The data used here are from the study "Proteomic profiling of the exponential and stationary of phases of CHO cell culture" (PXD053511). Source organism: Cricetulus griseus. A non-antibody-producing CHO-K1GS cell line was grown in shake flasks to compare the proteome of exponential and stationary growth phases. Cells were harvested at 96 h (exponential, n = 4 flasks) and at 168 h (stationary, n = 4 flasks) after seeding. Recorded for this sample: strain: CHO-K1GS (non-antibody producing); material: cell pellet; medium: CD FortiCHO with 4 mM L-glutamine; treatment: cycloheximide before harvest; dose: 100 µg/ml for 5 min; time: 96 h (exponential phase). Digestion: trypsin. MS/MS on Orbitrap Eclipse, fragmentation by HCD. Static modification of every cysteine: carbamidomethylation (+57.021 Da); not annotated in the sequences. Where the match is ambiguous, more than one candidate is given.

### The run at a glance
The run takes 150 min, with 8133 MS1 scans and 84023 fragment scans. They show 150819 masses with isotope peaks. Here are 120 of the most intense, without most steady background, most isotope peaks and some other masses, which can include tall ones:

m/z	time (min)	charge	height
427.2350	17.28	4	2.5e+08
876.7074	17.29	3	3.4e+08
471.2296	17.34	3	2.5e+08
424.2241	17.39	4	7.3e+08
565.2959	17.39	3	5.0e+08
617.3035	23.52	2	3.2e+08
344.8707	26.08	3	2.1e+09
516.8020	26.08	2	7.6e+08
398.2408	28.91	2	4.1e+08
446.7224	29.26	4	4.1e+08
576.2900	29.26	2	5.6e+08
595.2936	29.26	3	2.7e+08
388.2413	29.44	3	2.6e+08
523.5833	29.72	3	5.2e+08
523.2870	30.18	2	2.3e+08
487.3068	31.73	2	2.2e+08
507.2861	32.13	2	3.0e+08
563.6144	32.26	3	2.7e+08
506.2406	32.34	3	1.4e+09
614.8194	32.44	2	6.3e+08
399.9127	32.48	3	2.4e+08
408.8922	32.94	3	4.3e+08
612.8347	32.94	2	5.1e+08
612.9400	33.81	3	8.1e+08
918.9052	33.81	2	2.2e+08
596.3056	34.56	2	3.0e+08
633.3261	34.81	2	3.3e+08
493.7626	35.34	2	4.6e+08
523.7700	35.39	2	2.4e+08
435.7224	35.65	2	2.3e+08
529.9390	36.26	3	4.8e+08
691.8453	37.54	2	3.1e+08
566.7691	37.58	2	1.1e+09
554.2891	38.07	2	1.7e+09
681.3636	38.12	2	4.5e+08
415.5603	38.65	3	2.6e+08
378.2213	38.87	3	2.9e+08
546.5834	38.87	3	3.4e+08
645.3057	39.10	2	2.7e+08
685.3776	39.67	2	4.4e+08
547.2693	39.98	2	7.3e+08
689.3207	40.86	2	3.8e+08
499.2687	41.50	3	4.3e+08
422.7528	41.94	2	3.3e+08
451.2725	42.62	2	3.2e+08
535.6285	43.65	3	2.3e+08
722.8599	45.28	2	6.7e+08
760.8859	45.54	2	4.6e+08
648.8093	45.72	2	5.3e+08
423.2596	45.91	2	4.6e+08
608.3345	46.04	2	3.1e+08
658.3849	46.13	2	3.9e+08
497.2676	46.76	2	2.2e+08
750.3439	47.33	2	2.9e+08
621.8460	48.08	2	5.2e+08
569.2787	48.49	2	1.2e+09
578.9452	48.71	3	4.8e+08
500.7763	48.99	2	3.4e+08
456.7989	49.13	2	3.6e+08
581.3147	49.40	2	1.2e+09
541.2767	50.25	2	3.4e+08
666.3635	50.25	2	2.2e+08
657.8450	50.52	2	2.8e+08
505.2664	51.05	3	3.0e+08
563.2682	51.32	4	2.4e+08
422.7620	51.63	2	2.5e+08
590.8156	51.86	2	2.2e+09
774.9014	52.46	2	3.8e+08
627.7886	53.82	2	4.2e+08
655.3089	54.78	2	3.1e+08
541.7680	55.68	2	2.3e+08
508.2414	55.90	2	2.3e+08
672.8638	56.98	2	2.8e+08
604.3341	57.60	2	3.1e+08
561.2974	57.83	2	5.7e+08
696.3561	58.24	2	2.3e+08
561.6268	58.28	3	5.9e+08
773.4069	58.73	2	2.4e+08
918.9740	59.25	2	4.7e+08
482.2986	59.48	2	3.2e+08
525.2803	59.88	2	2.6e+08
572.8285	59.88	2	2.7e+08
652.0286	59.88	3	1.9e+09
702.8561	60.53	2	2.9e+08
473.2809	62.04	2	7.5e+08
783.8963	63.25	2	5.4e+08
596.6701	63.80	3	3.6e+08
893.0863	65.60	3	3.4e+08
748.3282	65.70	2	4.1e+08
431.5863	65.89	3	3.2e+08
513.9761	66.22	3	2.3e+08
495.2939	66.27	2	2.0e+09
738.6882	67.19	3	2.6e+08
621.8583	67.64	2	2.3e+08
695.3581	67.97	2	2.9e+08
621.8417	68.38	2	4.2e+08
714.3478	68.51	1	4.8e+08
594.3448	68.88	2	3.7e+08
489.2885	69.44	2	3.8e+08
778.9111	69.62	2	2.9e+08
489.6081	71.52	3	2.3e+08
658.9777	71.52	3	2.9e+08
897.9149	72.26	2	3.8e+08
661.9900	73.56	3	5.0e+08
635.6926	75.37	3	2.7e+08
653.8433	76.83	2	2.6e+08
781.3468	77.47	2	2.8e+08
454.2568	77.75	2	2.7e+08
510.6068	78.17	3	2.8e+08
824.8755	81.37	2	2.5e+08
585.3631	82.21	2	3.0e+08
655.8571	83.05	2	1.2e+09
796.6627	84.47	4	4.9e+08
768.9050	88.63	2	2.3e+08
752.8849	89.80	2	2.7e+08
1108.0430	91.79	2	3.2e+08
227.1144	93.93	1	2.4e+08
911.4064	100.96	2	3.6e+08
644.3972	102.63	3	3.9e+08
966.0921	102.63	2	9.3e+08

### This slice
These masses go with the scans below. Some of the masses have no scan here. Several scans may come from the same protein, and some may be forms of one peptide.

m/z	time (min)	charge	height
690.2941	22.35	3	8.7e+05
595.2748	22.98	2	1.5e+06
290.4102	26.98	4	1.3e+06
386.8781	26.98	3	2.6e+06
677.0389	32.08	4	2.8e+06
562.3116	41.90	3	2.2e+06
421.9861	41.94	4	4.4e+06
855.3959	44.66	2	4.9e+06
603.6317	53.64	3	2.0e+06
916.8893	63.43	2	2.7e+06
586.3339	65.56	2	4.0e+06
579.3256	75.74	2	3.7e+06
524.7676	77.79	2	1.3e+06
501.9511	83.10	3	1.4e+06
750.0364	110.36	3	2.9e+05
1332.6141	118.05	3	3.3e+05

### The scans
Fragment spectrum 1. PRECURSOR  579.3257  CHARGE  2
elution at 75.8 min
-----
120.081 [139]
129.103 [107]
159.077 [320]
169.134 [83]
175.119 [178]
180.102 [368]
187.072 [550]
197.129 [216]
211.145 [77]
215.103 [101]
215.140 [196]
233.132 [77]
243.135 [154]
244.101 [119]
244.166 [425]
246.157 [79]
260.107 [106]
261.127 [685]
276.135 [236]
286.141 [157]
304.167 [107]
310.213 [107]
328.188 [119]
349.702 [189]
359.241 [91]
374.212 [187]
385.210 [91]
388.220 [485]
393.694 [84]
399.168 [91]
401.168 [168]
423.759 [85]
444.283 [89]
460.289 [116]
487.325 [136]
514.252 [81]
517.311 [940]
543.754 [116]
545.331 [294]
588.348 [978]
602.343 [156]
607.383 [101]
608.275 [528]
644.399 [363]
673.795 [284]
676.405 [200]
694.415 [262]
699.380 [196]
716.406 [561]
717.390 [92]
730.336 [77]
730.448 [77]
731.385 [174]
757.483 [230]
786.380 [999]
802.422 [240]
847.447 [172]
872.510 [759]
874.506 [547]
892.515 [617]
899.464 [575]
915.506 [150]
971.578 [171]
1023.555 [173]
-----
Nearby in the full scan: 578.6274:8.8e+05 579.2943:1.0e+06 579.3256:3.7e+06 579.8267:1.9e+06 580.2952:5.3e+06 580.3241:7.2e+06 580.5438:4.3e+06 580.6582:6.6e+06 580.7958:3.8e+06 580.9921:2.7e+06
Fragment matches: {"244.166": "y2 +PK", "444.283": "y4 +SL", "545.331": "y5 +T", "644.399": "y6 +V", "757.483": "y7 +L", "872.510": "y8 +D", "971.578": "y9 +V", "187.072": "b2 +DA", "286.141": "b3 +V", "401.168": "b4 +D", "514.252": "b5 +L", "129.103": "y1-H2O", "159.077": "a2", "328.188": "int. VDL"}
Rank 1: DAVDLVTSLPK (prob. 99%)
Source protein: Large ribosomal subunit protein bL27m (A0A8C2MLB9)
Looks chimeric with: VPLPSLSPTMQAGTIAR (3+), giving y1 175.119, b2 197.129, y2 246.157, b3 310.213, y3 359.241, y4 460.289, y5 517.311, y6 588.348, b6 607.383, b7 694.415, y7 716.406, y8 847.447, b9 892.515, b10 1023.555

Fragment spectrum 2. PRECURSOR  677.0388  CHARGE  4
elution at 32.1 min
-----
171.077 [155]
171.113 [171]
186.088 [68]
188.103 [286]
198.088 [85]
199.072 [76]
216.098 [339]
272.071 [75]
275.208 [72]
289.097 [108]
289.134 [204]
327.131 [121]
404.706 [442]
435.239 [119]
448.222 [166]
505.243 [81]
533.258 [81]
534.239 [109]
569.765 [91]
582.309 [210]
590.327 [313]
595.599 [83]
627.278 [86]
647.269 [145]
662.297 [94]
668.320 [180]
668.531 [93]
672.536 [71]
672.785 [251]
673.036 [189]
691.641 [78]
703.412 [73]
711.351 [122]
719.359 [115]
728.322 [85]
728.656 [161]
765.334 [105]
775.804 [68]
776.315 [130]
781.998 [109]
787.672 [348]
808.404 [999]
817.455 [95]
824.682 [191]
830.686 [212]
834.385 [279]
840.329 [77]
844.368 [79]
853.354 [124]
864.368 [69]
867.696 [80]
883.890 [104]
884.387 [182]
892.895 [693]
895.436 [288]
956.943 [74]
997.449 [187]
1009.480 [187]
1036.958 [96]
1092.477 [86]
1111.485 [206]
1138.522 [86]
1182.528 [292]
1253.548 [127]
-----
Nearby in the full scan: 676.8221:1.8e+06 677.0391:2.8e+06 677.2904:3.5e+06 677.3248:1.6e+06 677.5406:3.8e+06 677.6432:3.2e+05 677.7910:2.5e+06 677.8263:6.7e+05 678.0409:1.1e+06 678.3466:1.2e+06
Fragment matches: {"275.208": "y2 +KK", "435.239": "y3 +C", "582.309": "y4 +F", "711.351": "y5 +E", "808.404": "y6 +P", "404.706": "y6^2+", "895.436": "y7 +S", "448.222": "y7^2+", "1009.480": "y8 +N", "505.243": "y8^2+", "1138.522": "y9 +E", "569.765": "y9^2+", "1253.548": "y10 +D", "627.278": "y10^2+", "765.334": "y12^2+ +FE", "844.368": "y14^2+ +GT", "892.895": "y15^2+ +P", "595.599": "y15^3+", "956.943": "y16^2+ +K", "1036.958": "y17^2+ +C", "691.641": "y17^3+", "787.672": "y19^3+ +CQ", "830.686": "y20^3+ +E", "864.368": "y21^3+ +T", "216.098": "b2 +NT", "883.890": "y15-H2O^2+", "884.387": "y15-NH3^2+", "1092.477": "y18-NH3^2+", "198.088": "b2-H2O", "199.072": "b2-NH3", "327.131": "b3-H2O", "775.804": "b13-NH3^2+", "840.329": "b14-NH3^2+", "188.103": "a2", "672.536": "precursor-H2O^4+", "672.785": "precursor-NH3^4+", "289.097": "int. CQ", "289.134": "int. CK", "647.269": "int. PGTFED", "662.297": "int. PEFCK", "673.036": "precursor-NH3^4+ isotope"}
Rank 1: NTECQCKPGTFEDENSPEFCKK (prob. 99%)
Source protein: Tumor necrosis factor receptor superfamily member 10B (LOC100770489, A0A9J7F3H4)
Looks chimeric with: AVANYDSVEAGEK (2+), giving b2 171.113, y5 533.258, y7 719.359, y8 834.385, y9 997.449, y11 1182.528

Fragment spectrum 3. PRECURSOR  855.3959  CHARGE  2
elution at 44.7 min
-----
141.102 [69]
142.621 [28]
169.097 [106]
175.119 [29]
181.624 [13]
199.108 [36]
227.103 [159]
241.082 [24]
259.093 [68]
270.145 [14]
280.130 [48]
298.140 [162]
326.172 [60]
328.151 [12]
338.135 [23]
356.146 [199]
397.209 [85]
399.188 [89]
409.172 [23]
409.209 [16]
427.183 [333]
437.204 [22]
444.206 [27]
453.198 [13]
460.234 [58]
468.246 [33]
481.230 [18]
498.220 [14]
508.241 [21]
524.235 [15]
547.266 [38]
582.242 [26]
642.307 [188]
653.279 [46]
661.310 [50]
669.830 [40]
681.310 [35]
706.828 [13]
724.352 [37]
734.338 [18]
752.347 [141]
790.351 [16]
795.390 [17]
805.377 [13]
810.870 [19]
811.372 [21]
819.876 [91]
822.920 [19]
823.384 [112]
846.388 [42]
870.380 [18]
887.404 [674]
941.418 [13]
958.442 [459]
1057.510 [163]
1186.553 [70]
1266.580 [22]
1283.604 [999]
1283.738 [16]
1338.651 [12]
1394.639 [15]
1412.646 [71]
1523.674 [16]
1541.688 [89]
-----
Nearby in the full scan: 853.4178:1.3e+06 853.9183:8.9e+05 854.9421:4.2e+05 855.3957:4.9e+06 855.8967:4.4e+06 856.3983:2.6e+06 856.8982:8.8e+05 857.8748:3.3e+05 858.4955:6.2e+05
Fragment matches: {"175.119": "y1 +R", "460.234": "y4 +PMG", "547.266": "y5 +S", "661.310": "y6 +N", "790.351": "y7 +E", "887.404": "y8 +P", "444.206": "y8^2+", "958.442": "y9 +A", "1057.510": "y10 +V", "1186.553": "y11 +E", "1283.604": "y12 +P", "642.307": "y12^2+", "1412.646": "y13 +E", "706.828": "y13^2+", "1541.688": "y14 +E", "819.876": "y15^2+ +P", "169.097": "b2 +AP", "298.140": "b3 +E", "427.183": "b4 +E", "524.235": "b5 +P", "653.279": "b6 +E", "752.347": "b7 +V", "823.384": "b8 +A", "870.380": "y8-NH3", "941.418": "y9-NH3", "1266.580": "y12-NH3", "1394.639": "y13-H2O", "1523.674": "y14-H2O", "810.870": "y15-H2O^2+", "280.130": "b3-H2O", "409.172": "b4-H2O", "734.338": "b7-H2O", "805.377": "b8-H2O", "141.102": "a2", "270.145": "a3", "399.188": "a4", "724.352": "a7", "795.390": "a8", "846.388": "precursor-H2O^2+", "199.108": "int. PE-CO", "227.103": "int. PE", "241.082": "int. EE-H2O", "259.093": "int. EE", "326.172": "int. PEV", "338.135": "int. PEE-H2O", "356.146": "int. PEE", "397.209": "int. PEVA", "453.198": "int. PEEP", "582.242": "int. PEEPE", "681.310": "int. PEEPEV", "811.372": "y15-H2O^2+ isotope"}
Rank 1: APEEPEVAPENSPMGR (prob. 99%)
Source protein: Tumor necrosis factor receptor superfamily member 10B (LOC100770489, A0A9J7F3H4)

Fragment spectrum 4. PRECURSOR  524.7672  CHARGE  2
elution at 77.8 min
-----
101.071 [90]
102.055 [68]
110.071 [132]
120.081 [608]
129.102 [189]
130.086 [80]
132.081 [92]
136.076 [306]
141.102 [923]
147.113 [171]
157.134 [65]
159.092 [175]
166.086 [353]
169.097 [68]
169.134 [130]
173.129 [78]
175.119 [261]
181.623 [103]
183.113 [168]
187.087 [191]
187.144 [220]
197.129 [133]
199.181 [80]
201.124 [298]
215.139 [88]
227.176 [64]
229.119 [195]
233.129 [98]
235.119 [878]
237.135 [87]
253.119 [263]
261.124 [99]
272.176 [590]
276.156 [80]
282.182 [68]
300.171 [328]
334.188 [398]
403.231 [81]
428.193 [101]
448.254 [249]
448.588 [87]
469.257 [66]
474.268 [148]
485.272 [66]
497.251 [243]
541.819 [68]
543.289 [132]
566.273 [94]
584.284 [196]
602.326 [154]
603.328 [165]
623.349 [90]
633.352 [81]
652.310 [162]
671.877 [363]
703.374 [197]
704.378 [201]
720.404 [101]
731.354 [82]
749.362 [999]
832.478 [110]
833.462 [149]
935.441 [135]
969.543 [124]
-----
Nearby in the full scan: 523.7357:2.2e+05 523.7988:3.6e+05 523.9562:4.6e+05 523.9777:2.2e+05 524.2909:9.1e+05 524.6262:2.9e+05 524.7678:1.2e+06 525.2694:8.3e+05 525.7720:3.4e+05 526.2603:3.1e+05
Fragment matches: {"166.086": "y1 +F", "253.119": "y2 +S", "652.310": "y5 +HVY", "749.362": "y6 +P", "935.441": "y7 +W", "300.171": "b2 +IW", "633.352": "b5 +PHV", "731.354": "y6-H2O", "272.176": "a2", "334.188": "int. PHV", "497.251": "int. PHVY", "584.284": "int. PHVYS", "110.071": "imm H", "120.081": "imm F", "136.076": "imm Y", "159.092": "imm W"}
Rank 1: IWPHVYSF (prob. 99%)
Source protein: GTP:AMP phosphotransferase AK3, mitochondrial (Ak3, G3HS21)

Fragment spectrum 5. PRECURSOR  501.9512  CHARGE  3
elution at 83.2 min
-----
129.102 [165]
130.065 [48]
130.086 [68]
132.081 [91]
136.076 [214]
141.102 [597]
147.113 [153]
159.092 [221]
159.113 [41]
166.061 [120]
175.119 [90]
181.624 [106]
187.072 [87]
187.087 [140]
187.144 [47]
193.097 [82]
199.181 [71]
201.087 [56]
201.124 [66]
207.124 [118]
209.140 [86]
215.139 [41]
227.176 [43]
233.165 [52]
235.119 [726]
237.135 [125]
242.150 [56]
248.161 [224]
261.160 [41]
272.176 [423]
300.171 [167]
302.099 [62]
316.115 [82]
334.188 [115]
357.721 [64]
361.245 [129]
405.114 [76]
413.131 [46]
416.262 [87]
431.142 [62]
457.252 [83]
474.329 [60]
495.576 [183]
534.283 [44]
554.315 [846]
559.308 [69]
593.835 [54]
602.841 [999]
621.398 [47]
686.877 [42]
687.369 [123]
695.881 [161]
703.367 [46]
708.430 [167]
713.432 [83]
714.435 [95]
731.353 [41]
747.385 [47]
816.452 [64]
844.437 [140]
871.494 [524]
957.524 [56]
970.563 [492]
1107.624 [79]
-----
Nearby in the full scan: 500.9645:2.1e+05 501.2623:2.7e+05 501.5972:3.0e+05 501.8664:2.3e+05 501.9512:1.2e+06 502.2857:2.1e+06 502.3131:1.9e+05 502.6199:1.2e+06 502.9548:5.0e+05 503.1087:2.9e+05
Against scan 4, this peptide measures about 455.31 Da heavier. Shared peaks include scan 4's b2. Moved by the same mass: scan 4's y1 to 621.398 (y5 here), y2 to 708.430 (y6 here), y5 to 1107.624 (y9 here).
Fragment matches: {"147.113": "y1 +K", "248.161": "y2 +T", "361.245": "y3 +L", "474.329": "y4 +L", "621.398": "y5 +F", "708.430": "y6 +S", "871.494": "y7 +Y", "970.563": "y8 +V", "1107.624": "y9 +H", "554.315": "y9^2+", "602.841": "y10^2+ +P", "695.881": "y11^2+ +W", "300.171": "b2 +IW", "534.283": "b4 +PH", "129.102": "y1-H2O", "130.086": "y1-NH3", "593.835": "y10-H2O^2+", "686.877": "y11-H2O^2+", "687.369": "y11-NH3^2+", "272.176": "a2", "187.144": "int. LT-CO", "199.181": "int. LL-CO", "207.124": "int. PH-CO", "209.140": "int. HV-CO", "215.139": "int. LT", "227.176": "int. LL", "233.165": "int. FL-CO", "235.119": "int. PH", "237.135": "int. HV", "261.160": "int. FL", "334.188": "int. PHV", "731.353": "int. PHVYSF", "136.076": "imm Y", "159.092": "imm W"}
Rank 1: IWPHVYSFLLTK (prob. 99%)
Source protein: GTP:AMP phosphotransferase AK3, mitochondrial (Ak3, G3HS21)

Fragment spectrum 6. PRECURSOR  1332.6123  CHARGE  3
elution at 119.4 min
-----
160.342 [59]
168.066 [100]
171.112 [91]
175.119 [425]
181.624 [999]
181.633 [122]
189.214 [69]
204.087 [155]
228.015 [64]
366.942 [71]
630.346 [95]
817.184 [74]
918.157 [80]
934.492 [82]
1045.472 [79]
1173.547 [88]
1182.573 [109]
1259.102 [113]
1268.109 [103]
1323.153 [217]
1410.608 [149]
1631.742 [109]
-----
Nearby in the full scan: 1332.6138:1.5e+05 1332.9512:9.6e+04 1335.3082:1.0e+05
Fragment matches: no ion series assigned
Rank 1: none found

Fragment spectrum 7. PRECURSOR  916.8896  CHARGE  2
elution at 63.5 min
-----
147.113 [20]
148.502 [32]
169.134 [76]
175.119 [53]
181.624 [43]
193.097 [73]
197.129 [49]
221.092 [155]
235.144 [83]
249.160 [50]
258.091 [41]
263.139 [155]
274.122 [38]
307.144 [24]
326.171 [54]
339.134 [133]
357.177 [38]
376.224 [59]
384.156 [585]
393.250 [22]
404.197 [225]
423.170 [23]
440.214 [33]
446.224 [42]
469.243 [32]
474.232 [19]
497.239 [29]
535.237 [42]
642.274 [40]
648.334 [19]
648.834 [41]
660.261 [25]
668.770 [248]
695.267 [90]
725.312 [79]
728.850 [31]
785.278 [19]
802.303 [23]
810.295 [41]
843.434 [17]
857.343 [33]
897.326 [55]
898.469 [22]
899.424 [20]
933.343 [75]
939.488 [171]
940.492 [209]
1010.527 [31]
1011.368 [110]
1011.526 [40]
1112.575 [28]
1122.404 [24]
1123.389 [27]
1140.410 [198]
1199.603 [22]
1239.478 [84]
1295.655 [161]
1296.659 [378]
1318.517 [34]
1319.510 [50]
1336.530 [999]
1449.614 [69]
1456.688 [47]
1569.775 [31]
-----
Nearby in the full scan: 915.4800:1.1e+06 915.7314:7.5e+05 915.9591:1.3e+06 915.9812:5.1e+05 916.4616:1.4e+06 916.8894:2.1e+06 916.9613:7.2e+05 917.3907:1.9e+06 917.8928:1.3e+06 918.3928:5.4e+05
Fragment matches: {"147.113": "y1 +K", "307.144": "y2 +C", "404.197": "y3 +P", "535.237": "y4 +M", "695.267": "y5 +C", "810.295": "y6 +D", "897.326": "y7 +S", "1011.368": "y8 +N", "1140.410": "y9 +E", "1239.478": "y10 +V", "1336.530": "y11 +P", "668.770": "y11^2+", "1449.614": "y12 +L", "725.312": "y12^2+", "221.092": "b2 +GY", "384.156": "b3 +Y", "497.239": "b4 +L", "1122.404": "y9-H2O", "1123.389": "y9-NH3", "1318.517": "y11-H2O", "1319.510": "y11-NH3", "660.261": "y11-NH3^2+", "193.097": "a2", "469.243": "a4", "169.134": "int. PV-CO", "197.129": "int. PV", "258.091": "int. PC", "326.171": "int. PVE", "440.214": "int. PVEN", "642.274": "int. PVENSD"}
Rank 1: GYYLPVENSDCMPCK (prob. 99%)
Source protein: Tumor necrosis factor receptor superfamily member 10B (LOC100770489, A0A9J7F3H4)
Looks chimeric with: YVLCPSTAPGPTLSPDR (2+), giving y1 175.119, b2 263.139, b3 376.224, y4 474.232, y9 939.488, y10 1010.527, y13 1295.655

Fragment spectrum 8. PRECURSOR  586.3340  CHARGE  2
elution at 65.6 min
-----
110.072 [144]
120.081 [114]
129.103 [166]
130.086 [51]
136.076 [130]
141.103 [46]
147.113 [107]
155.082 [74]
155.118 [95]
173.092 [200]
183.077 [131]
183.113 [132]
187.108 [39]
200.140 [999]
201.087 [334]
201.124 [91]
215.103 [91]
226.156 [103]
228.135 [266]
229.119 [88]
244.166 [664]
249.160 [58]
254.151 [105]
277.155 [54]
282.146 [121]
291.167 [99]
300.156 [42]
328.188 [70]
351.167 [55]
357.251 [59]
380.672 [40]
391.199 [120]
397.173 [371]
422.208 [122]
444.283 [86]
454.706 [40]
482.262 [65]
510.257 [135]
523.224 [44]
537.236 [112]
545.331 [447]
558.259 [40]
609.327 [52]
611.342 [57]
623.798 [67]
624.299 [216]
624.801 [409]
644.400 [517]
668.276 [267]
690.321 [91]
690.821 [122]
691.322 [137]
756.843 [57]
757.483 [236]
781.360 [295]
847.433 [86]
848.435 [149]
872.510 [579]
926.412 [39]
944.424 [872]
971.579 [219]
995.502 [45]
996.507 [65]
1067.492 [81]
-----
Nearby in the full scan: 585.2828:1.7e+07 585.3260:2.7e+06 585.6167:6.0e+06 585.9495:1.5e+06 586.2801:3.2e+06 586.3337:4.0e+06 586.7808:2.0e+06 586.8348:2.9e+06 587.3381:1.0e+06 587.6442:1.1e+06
Fragment matches: {"147.113": "y1 +K", "244.166": "y2 +P", "357.251": "y3 +L", "444.283": "y4 +S", "545.331": "y5 +T", "644.400": "y6 +V", "757.483": "y7 +L", "872.510": "y8 +D", "971.579": "y9 +V", "201.087": "b2 +EA", "300.156": "b3 +V", "129.103": "y1-H2O", "130.086": "y1-NH3", "226.156": "y2-H2O", "183.077": "b2-H2O", "282.146": "b3-H2O", "397.173": "b4-H2O", "510.257": "b5-H2O", "609.327": "b6-H2O", "173.092": "a2", "328.188": "int. VDL"}
Rank 1: EAVDLVTSLPK (prob. 99%)
Source protein: a variant or close relative of Large ribosomal subunit protein bL27m (A0A8C2MLB9)
Looks chimeric with: NIYLMDMSGK (2+), giving b2 228.135, y3 291.167, b3 391.199, y4 422.208, y5 537.236, y6 668.276, y7 781.360, y8 944.424

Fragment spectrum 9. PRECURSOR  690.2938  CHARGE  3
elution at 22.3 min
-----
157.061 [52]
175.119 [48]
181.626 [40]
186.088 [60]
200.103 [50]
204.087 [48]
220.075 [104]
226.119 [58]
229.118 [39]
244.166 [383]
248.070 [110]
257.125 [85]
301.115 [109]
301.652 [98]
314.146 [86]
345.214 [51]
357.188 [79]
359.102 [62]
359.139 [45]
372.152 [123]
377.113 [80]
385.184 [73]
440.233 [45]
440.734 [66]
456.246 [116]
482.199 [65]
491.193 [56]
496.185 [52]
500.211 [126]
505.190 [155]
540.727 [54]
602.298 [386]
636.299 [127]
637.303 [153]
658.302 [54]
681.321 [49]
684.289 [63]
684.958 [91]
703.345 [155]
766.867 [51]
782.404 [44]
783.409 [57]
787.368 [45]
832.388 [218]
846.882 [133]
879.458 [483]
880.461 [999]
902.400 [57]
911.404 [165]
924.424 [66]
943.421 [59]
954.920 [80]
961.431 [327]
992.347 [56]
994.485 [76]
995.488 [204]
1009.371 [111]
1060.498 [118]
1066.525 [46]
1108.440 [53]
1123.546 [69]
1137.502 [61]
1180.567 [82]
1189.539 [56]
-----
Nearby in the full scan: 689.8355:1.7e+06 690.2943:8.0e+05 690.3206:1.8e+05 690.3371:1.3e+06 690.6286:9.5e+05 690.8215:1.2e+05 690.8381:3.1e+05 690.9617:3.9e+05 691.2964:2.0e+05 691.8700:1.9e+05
Fragment matches: {"244.166": "y2 +PK", "345.214": "y3 +T", "602.298": "y5 +PC", "301.652": "y5^2+", "703.345": "y6 +T", "832.388": "y7 +E", "961.431": "y8 +E", "1060.498": "y9 +V", "1189.539": "y10 +E", "766.867": "y13^2+ +TNK", "846.882": "y14^2+ +C", "911.404": "y15^2+ +E", "954.920": "y16^2+ +S", "248.070": "b2 +CS", "377.113": "b3 +E", "1009.371": "b8", "505.190": "b8^2+", "1108.440": "b9 +V", "943.421": "y8-H2O", "902.400": "y15-H2O^2+", "359.102": "b3-H2O", "992.347": "b8-NH3", "496.185": "b8-H2O^2+", "220.075": "a2", "684.289": "precursor-H2O^3+", "229.118": "int. EV", "359.139": "int. TPC"}
Rank 1: CSECTNKEVEETPCTPK (prob. 99%)
Source protein: Tumor necrosis factor receptor superfamily member 10B (LOC100770489, A0A9J7F3H4)
Looks chimeric with: GAAGGADPPTQPDPK (2+), giving b3 200.103, b4 257.125, b5 314.146, b6 385.184, y4 456.246, b7 500.211, y7 782.404, y8 879.458, y9 994.485

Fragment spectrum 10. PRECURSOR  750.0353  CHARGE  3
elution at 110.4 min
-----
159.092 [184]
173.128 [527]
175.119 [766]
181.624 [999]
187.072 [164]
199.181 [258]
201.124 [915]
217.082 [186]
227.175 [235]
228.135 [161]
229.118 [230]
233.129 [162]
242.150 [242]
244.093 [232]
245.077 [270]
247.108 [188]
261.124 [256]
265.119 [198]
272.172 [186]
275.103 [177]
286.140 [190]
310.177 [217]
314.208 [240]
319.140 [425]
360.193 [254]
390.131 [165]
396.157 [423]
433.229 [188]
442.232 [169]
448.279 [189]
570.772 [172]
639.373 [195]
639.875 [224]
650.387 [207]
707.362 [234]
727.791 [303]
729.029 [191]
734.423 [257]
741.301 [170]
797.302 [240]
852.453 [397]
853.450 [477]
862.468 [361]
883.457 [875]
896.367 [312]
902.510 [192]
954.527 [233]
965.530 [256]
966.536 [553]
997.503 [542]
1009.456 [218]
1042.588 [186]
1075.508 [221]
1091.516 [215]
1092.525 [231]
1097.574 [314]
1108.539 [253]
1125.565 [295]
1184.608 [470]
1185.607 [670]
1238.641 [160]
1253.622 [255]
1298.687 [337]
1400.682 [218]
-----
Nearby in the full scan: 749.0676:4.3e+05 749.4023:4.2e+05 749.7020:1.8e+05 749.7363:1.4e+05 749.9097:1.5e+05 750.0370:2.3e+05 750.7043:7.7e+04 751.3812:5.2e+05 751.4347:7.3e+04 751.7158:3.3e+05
Fragment matches: no ion series assigned
Rank 1: unidentified

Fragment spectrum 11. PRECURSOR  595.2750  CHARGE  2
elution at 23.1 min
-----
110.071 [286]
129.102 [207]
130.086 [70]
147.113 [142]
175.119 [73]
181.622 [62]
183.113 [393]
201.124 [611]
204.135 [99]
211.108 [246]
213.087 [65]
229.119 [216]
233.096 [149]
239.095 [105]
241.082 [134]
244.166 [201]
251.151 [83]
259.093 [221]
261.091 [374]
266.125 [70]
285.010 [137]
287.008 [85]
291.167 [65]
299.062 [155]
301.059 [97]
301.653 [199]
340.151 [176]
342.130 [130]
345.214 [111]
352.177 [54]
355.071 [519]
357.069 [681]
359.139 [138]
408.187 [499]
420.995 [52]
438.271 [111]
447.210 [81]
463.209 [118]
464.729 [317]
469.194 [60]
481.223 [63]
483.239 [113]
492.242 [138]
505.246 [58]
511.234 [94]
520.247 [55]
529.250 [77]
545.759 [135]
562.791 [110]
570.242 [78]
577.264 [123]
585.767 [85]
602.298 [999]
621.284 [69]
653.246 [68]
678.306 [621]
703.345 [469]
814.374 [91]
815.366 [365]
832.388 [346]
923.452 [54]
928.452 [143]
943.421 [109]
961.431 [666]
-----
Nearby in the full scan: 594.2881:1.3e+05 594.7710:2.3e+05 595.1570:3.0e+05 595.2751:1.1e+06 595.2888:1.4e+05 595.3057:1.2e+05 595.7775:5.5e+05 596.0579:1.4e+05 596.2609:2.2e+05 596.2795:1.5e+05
Compared with scan 9, the neutral mass is about 879.32 Da lighter. Recurring here: scan 9's y2, y3, y5, y5^2+, y6, y7 and y8. Moved by the same mass: scan 9's b9 to 229.119 (b2 here).
Fragment matches: {"147.113": "y1 +K", "244.166": "y2 +P", "345.214": "y3 +T", "505.246": "y4 +C", "602.298": "y5 +P", "301.653": "y5^2+", "703.345": "y6 +T", "352.177": "y6^2+", "832.388": "y7 +E", "961.431": "y8 +E", "481.223": "y8^2+", "229.119": "b2 +EV", "129.102": "y1-H2O", "130.086": "y1-NH3", "814.374": "y7-H2O", "815.366": "y7-NH3", "408.187": "y7-NH3^2+", "943.421": "y8-H2O", "211.108": "b2-H2O", "340.151": "b3-H2O", "469.194": "b4-H2O", "570.242": "b5-H2O", "201.124": "a2", "241.082": "int. EE-H2O", "259.093": "int. EE", "359.139": "int. TPC"}
Rank 1: EVEETPCTPK (prob. 99%)
Source protein: Tumor necrosis factor receptor superfamily member 10B (LOC100770489, A0A9J7F3H4)

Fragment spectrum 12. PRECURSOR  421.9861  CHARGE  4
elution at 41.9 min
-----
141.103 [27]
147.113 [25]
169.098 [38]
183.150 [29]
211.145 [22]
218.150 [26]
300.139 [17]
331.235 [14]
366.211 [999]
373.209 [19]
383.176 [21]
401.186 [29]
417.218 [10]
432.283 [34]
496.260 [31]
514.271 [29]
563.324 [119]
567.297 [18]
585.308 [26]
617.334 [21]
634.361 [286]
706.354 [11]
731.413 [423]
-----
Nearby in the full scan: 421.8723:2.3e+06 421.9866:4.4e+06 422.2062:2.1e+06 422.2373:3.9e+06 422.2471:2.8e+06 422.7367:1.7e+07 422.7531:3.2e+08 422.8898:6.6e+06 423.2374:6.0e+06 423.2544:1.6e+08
Fragment matches: {"147.113": "y1 +K", "331.235": "y3 +AL", "432.283": "y4 +T", "366.211": "b7^2+", "141.103": "int. PA-CO", "169.098": "int. PA"}
Rank 1: HVVPAQVHVNGDTALK (prob. 30%) or TFVHVVPAKPEGTFR (prob. 25%) or another sequence or form (prob. 45%)
The fragments do not clearly separate these candidates.
Looks chimeric with: IPAMTIAK (2+), giving b2 211.145, y2 218.150, b5 514.271, y5 563.324, y6 634.361, y7 731.413

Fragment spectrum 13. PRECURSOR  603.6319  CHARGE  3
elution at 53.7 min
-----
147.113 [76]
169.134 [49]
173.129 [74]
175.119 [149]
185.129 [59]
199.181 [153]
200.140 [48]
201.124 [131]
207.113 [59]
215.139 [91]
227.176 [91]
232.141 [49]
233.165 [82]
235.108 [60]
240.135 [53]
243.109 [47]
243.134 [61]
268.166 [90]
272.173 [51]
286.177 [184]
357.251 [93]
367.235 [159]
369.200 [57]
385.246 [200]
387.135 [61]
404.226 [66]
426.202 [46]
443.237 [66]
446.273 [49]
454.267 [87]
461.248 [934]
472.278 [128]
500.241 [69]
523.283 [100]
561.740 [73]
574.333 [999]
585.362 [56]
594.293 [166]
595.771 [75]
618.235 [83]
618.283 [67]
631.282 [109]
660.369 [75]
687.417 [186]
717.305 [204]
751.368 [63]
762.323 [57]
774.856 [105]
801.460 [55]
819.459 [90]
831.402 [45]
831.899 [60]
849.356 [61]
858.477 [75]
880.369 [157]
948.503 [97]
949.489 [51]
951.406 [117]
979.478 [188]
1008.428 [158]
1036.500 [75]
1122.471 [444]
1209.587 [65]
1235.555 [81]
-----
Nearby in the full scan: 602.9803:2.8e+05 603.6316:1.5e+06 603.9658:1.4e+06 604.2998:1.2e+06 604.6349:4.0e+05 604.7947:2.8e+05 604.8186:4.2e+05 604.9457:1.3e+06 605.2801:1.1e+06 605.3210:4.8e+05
Fragment matches: {"175.119": "y1 +R", "404.226": "y3 +TQ", "461.248": "y4 +G", "574.333": "y5 +L", "687.417": "y6 +I", "801.460": "y7 +N", "858.477": "y8 +G", "618.235": "b5", "717.305": "b6 +V", "880.369": "b7 +Y", "951.406": "b8 +A", "1008.428": "b9 +G", "1122.471": "b10 +N", "561.740": "b10^2+", "1235.555": "b11 +I", "618.283": "b11^2+", "443.237": "y4-H2O", "199.181": "int. IL-CO", "207.113": "int. YA-CO", "227.176": "int. IL", "235.108": "int. YA", "243.109": "int. AGN", "385.246": "int. ILGT", "426.202": "int. YVY"}
Rank 1: MEGHYVYAGNILGTQR (prob. 99%)
Source protein: Large ribosomal subunit protein bL27m (A0A8C2MLB9)

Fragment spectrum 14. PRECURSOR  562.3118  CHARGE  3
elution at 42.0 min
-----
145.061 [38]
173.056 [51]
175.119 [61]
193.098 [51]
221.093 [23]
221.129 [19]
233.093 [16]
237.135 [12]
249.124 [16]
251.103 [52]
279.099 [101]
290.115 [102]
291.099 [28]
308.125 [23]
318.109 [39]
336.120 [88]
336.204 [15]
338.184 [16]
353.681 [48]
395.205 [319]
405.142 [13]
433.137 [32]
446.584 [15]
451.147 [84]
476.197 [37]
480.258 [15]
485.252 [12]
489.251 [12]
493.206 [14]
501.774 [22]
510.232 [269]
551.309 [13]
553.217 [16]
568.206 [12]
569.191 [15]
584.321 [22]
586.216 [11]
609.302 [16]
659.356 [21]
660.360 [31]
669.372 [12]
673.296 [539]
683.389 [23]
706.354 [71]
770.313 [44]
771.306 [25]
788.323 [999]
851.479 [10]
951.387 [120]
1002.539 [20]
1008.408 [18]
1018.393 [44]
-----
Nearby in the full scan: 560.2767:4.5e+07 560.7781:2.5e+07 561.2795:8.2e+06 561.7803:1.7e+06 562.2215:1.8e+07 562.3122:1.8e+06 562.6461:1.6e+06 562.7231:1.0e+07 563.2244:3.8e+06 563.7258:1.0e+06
Fragment matches: {"175.119": "y1 +R", "480.258": "y4 +GTF", "609.302": "y5 +E", "706.354": "y6 +P", "353.681": "y6^2+", "1002.539": "y9 +PAK", "501.774": "y9^2+", "551.309": "y10^2+ +V", "669.372": "y12^2+ +HV", "446.584": "y12^3+", "249.124": "b2 +TF", "485.252": "b4 +VH", "584.321": "b5 +V", "683.389": "b6 +V", "851.479": "b8 +PA", "221.129": "a2"}
Rank 1: TFVHVVPAKPEGTFR (prob. 90%)
Source protein: Large ribosomal subunit protein bL27m (A0A8C2MLB9)
Looks chimeric with: DGYDYDGYR (2+), giving b2 173.056, b3 336.120, y2 338.184, y3 395.205, b4 451.147, y4 510.232, y5 673.296, y6 788.323, y7 951.387, y8 1008.408

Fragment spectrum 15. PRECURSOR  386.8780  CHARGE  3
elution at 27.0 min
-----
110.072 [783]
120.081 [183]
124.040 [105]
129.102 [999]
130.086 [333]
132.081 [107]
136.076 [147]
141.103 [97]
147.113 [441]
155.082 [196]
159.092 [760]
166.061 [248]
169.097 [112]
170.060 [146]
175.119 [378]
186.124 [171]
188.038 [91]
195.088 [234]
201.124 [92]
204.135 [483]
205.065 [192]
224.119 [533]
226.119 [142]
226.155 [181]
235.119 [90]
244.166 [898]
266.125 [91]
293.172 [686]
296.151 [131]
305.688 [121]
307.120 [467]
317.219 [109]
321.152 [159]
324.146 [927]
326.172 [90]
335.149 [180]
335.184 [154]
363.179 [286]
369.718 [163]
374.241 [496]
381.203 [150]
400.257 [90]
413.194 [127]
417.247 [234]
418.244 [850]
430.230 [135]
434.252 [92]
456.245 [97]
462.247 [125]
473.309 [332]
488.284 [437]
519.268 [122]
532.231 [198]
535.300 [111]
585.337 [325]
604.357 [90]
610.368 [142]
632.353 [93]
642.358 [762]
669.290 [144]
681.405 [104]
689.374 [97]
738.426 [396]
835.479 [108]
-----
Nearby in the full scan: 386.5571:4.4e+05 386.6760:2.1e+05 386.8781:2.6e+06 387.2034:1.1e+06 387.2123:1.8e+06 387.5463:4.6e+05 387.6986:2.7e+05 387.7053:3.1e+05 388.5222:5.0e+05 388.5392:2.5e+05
Fragment matches: {"147.113": "y1 +K", "204.135": "y2 +G", "317.219": "y3 +L", "374.241": "y4 +G", "473.309": "y5 +V", "610.368": "y6 +H", "305.688": "y6^2+", "681.405": "y7 +A", "738.426": "y8 +G", "369.718": "y8^2+", "835.479": "y9 +P", "418.244": "y9^2+", "324.146": "b2 +WH", "129.102": "y1-H2O", "130.086": "y1-NH3", "186.124": "y2-H2O", "266.125": "b5-H2O^2+", "296.151": "a2", "381.203": "precursor-NH3^3+", "226.119": "int. PGA", "363.179": "int. HPGA", "462.247": "int. PGAHV", "519.268": "int. PGAHVG", "110.072": "imm H", "159.092": "imm W"}
Rank 1: WHPGAHVGLGK (prob. 99%)
Source protein: Large ribosomal subunit protein bL27m (A0A8C2MLB9)

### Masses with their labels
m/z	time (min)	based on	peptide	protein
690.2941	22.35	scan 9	CSECTNKEVEETPCTPK	Tumor necrosis factor receptor superfamily member 10B (A0A9J7F3H4)
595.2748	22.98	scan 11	EVEETPCTPK	Tumor necrosis factor receptor superfamily member 10B (A0A9J7F3H4)
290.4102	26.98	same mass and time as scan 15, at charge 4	WHPGAHVGLGK	Large ribosomal subunit protein bL27m (A0A8C2MLB9)
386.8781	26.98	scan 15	WHPGAHVGLGK	Large ribosomal subunit protein bL27m (A0A8C2MLB9)
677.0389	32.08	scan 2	NTECQCKPGTFEDENSPEFCKK	Tumor necrosis factor receptor superfamily member 10B (A0A9J7F3H4)
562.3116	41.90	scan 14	TFVHVVPAKPEGTFR	Large ribosomal subunit protein bL27m (A0A8C2MLB9)
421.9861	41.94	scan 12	HVVPAQVHVNGDTALK (only a guess)	-
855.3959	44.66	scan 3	APEEPEVAPENSPMGR	Tumor necrosis factor receptor superfamily member 10B (A0A9J7F3H4)
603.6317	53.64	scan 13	MEGHYVYAGNILGTQR	Large ribosomal subunit protein bL27m (A0A8C2MLB9)
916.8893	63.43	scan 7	GYYLPVENSDCMPCK	Tumor necrosis factor receptor superfamily member 10B (A0A9J7F3H4)
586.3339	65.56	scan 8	EAVDLVTSLPK	a variant or close relative of Large ribosomal subunit protein bL27m (A0A8C2MLB9)
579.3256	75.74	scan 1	DAVDLVTSLPK	Large ribosomal subunit protein bL27m (A0A8C2MLB9)
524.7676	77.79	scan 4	IWPHVYSF	Ak3
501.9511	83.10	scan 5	IWPHVYSFLLTK	Ak3
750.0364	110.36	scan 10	unassigned	-
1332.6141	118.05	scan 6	unassigned	-

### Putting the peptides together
- Scans 1, 8, 13, 14 and 15: 5 peptides of Large ribosomal subunit protein bL27m (A0A8C2MLB9) or of its close relatives.
- Scans 2, 3, 7, 9 and 11: 5 peptides of Tumor necrosis factor receptor superfamily member 10B (LOC100770489, A0A9J7F3H4). These scans cover residues 81-95, 131-169 and 250-265 of its 290 residues.
- Scans 4 and 5: 2 peptides of GTP:AMP phosphotransferase AK3, mitochondrial (Ak3, G3HS21). These scans cover residues 204-215 of its 227 residues.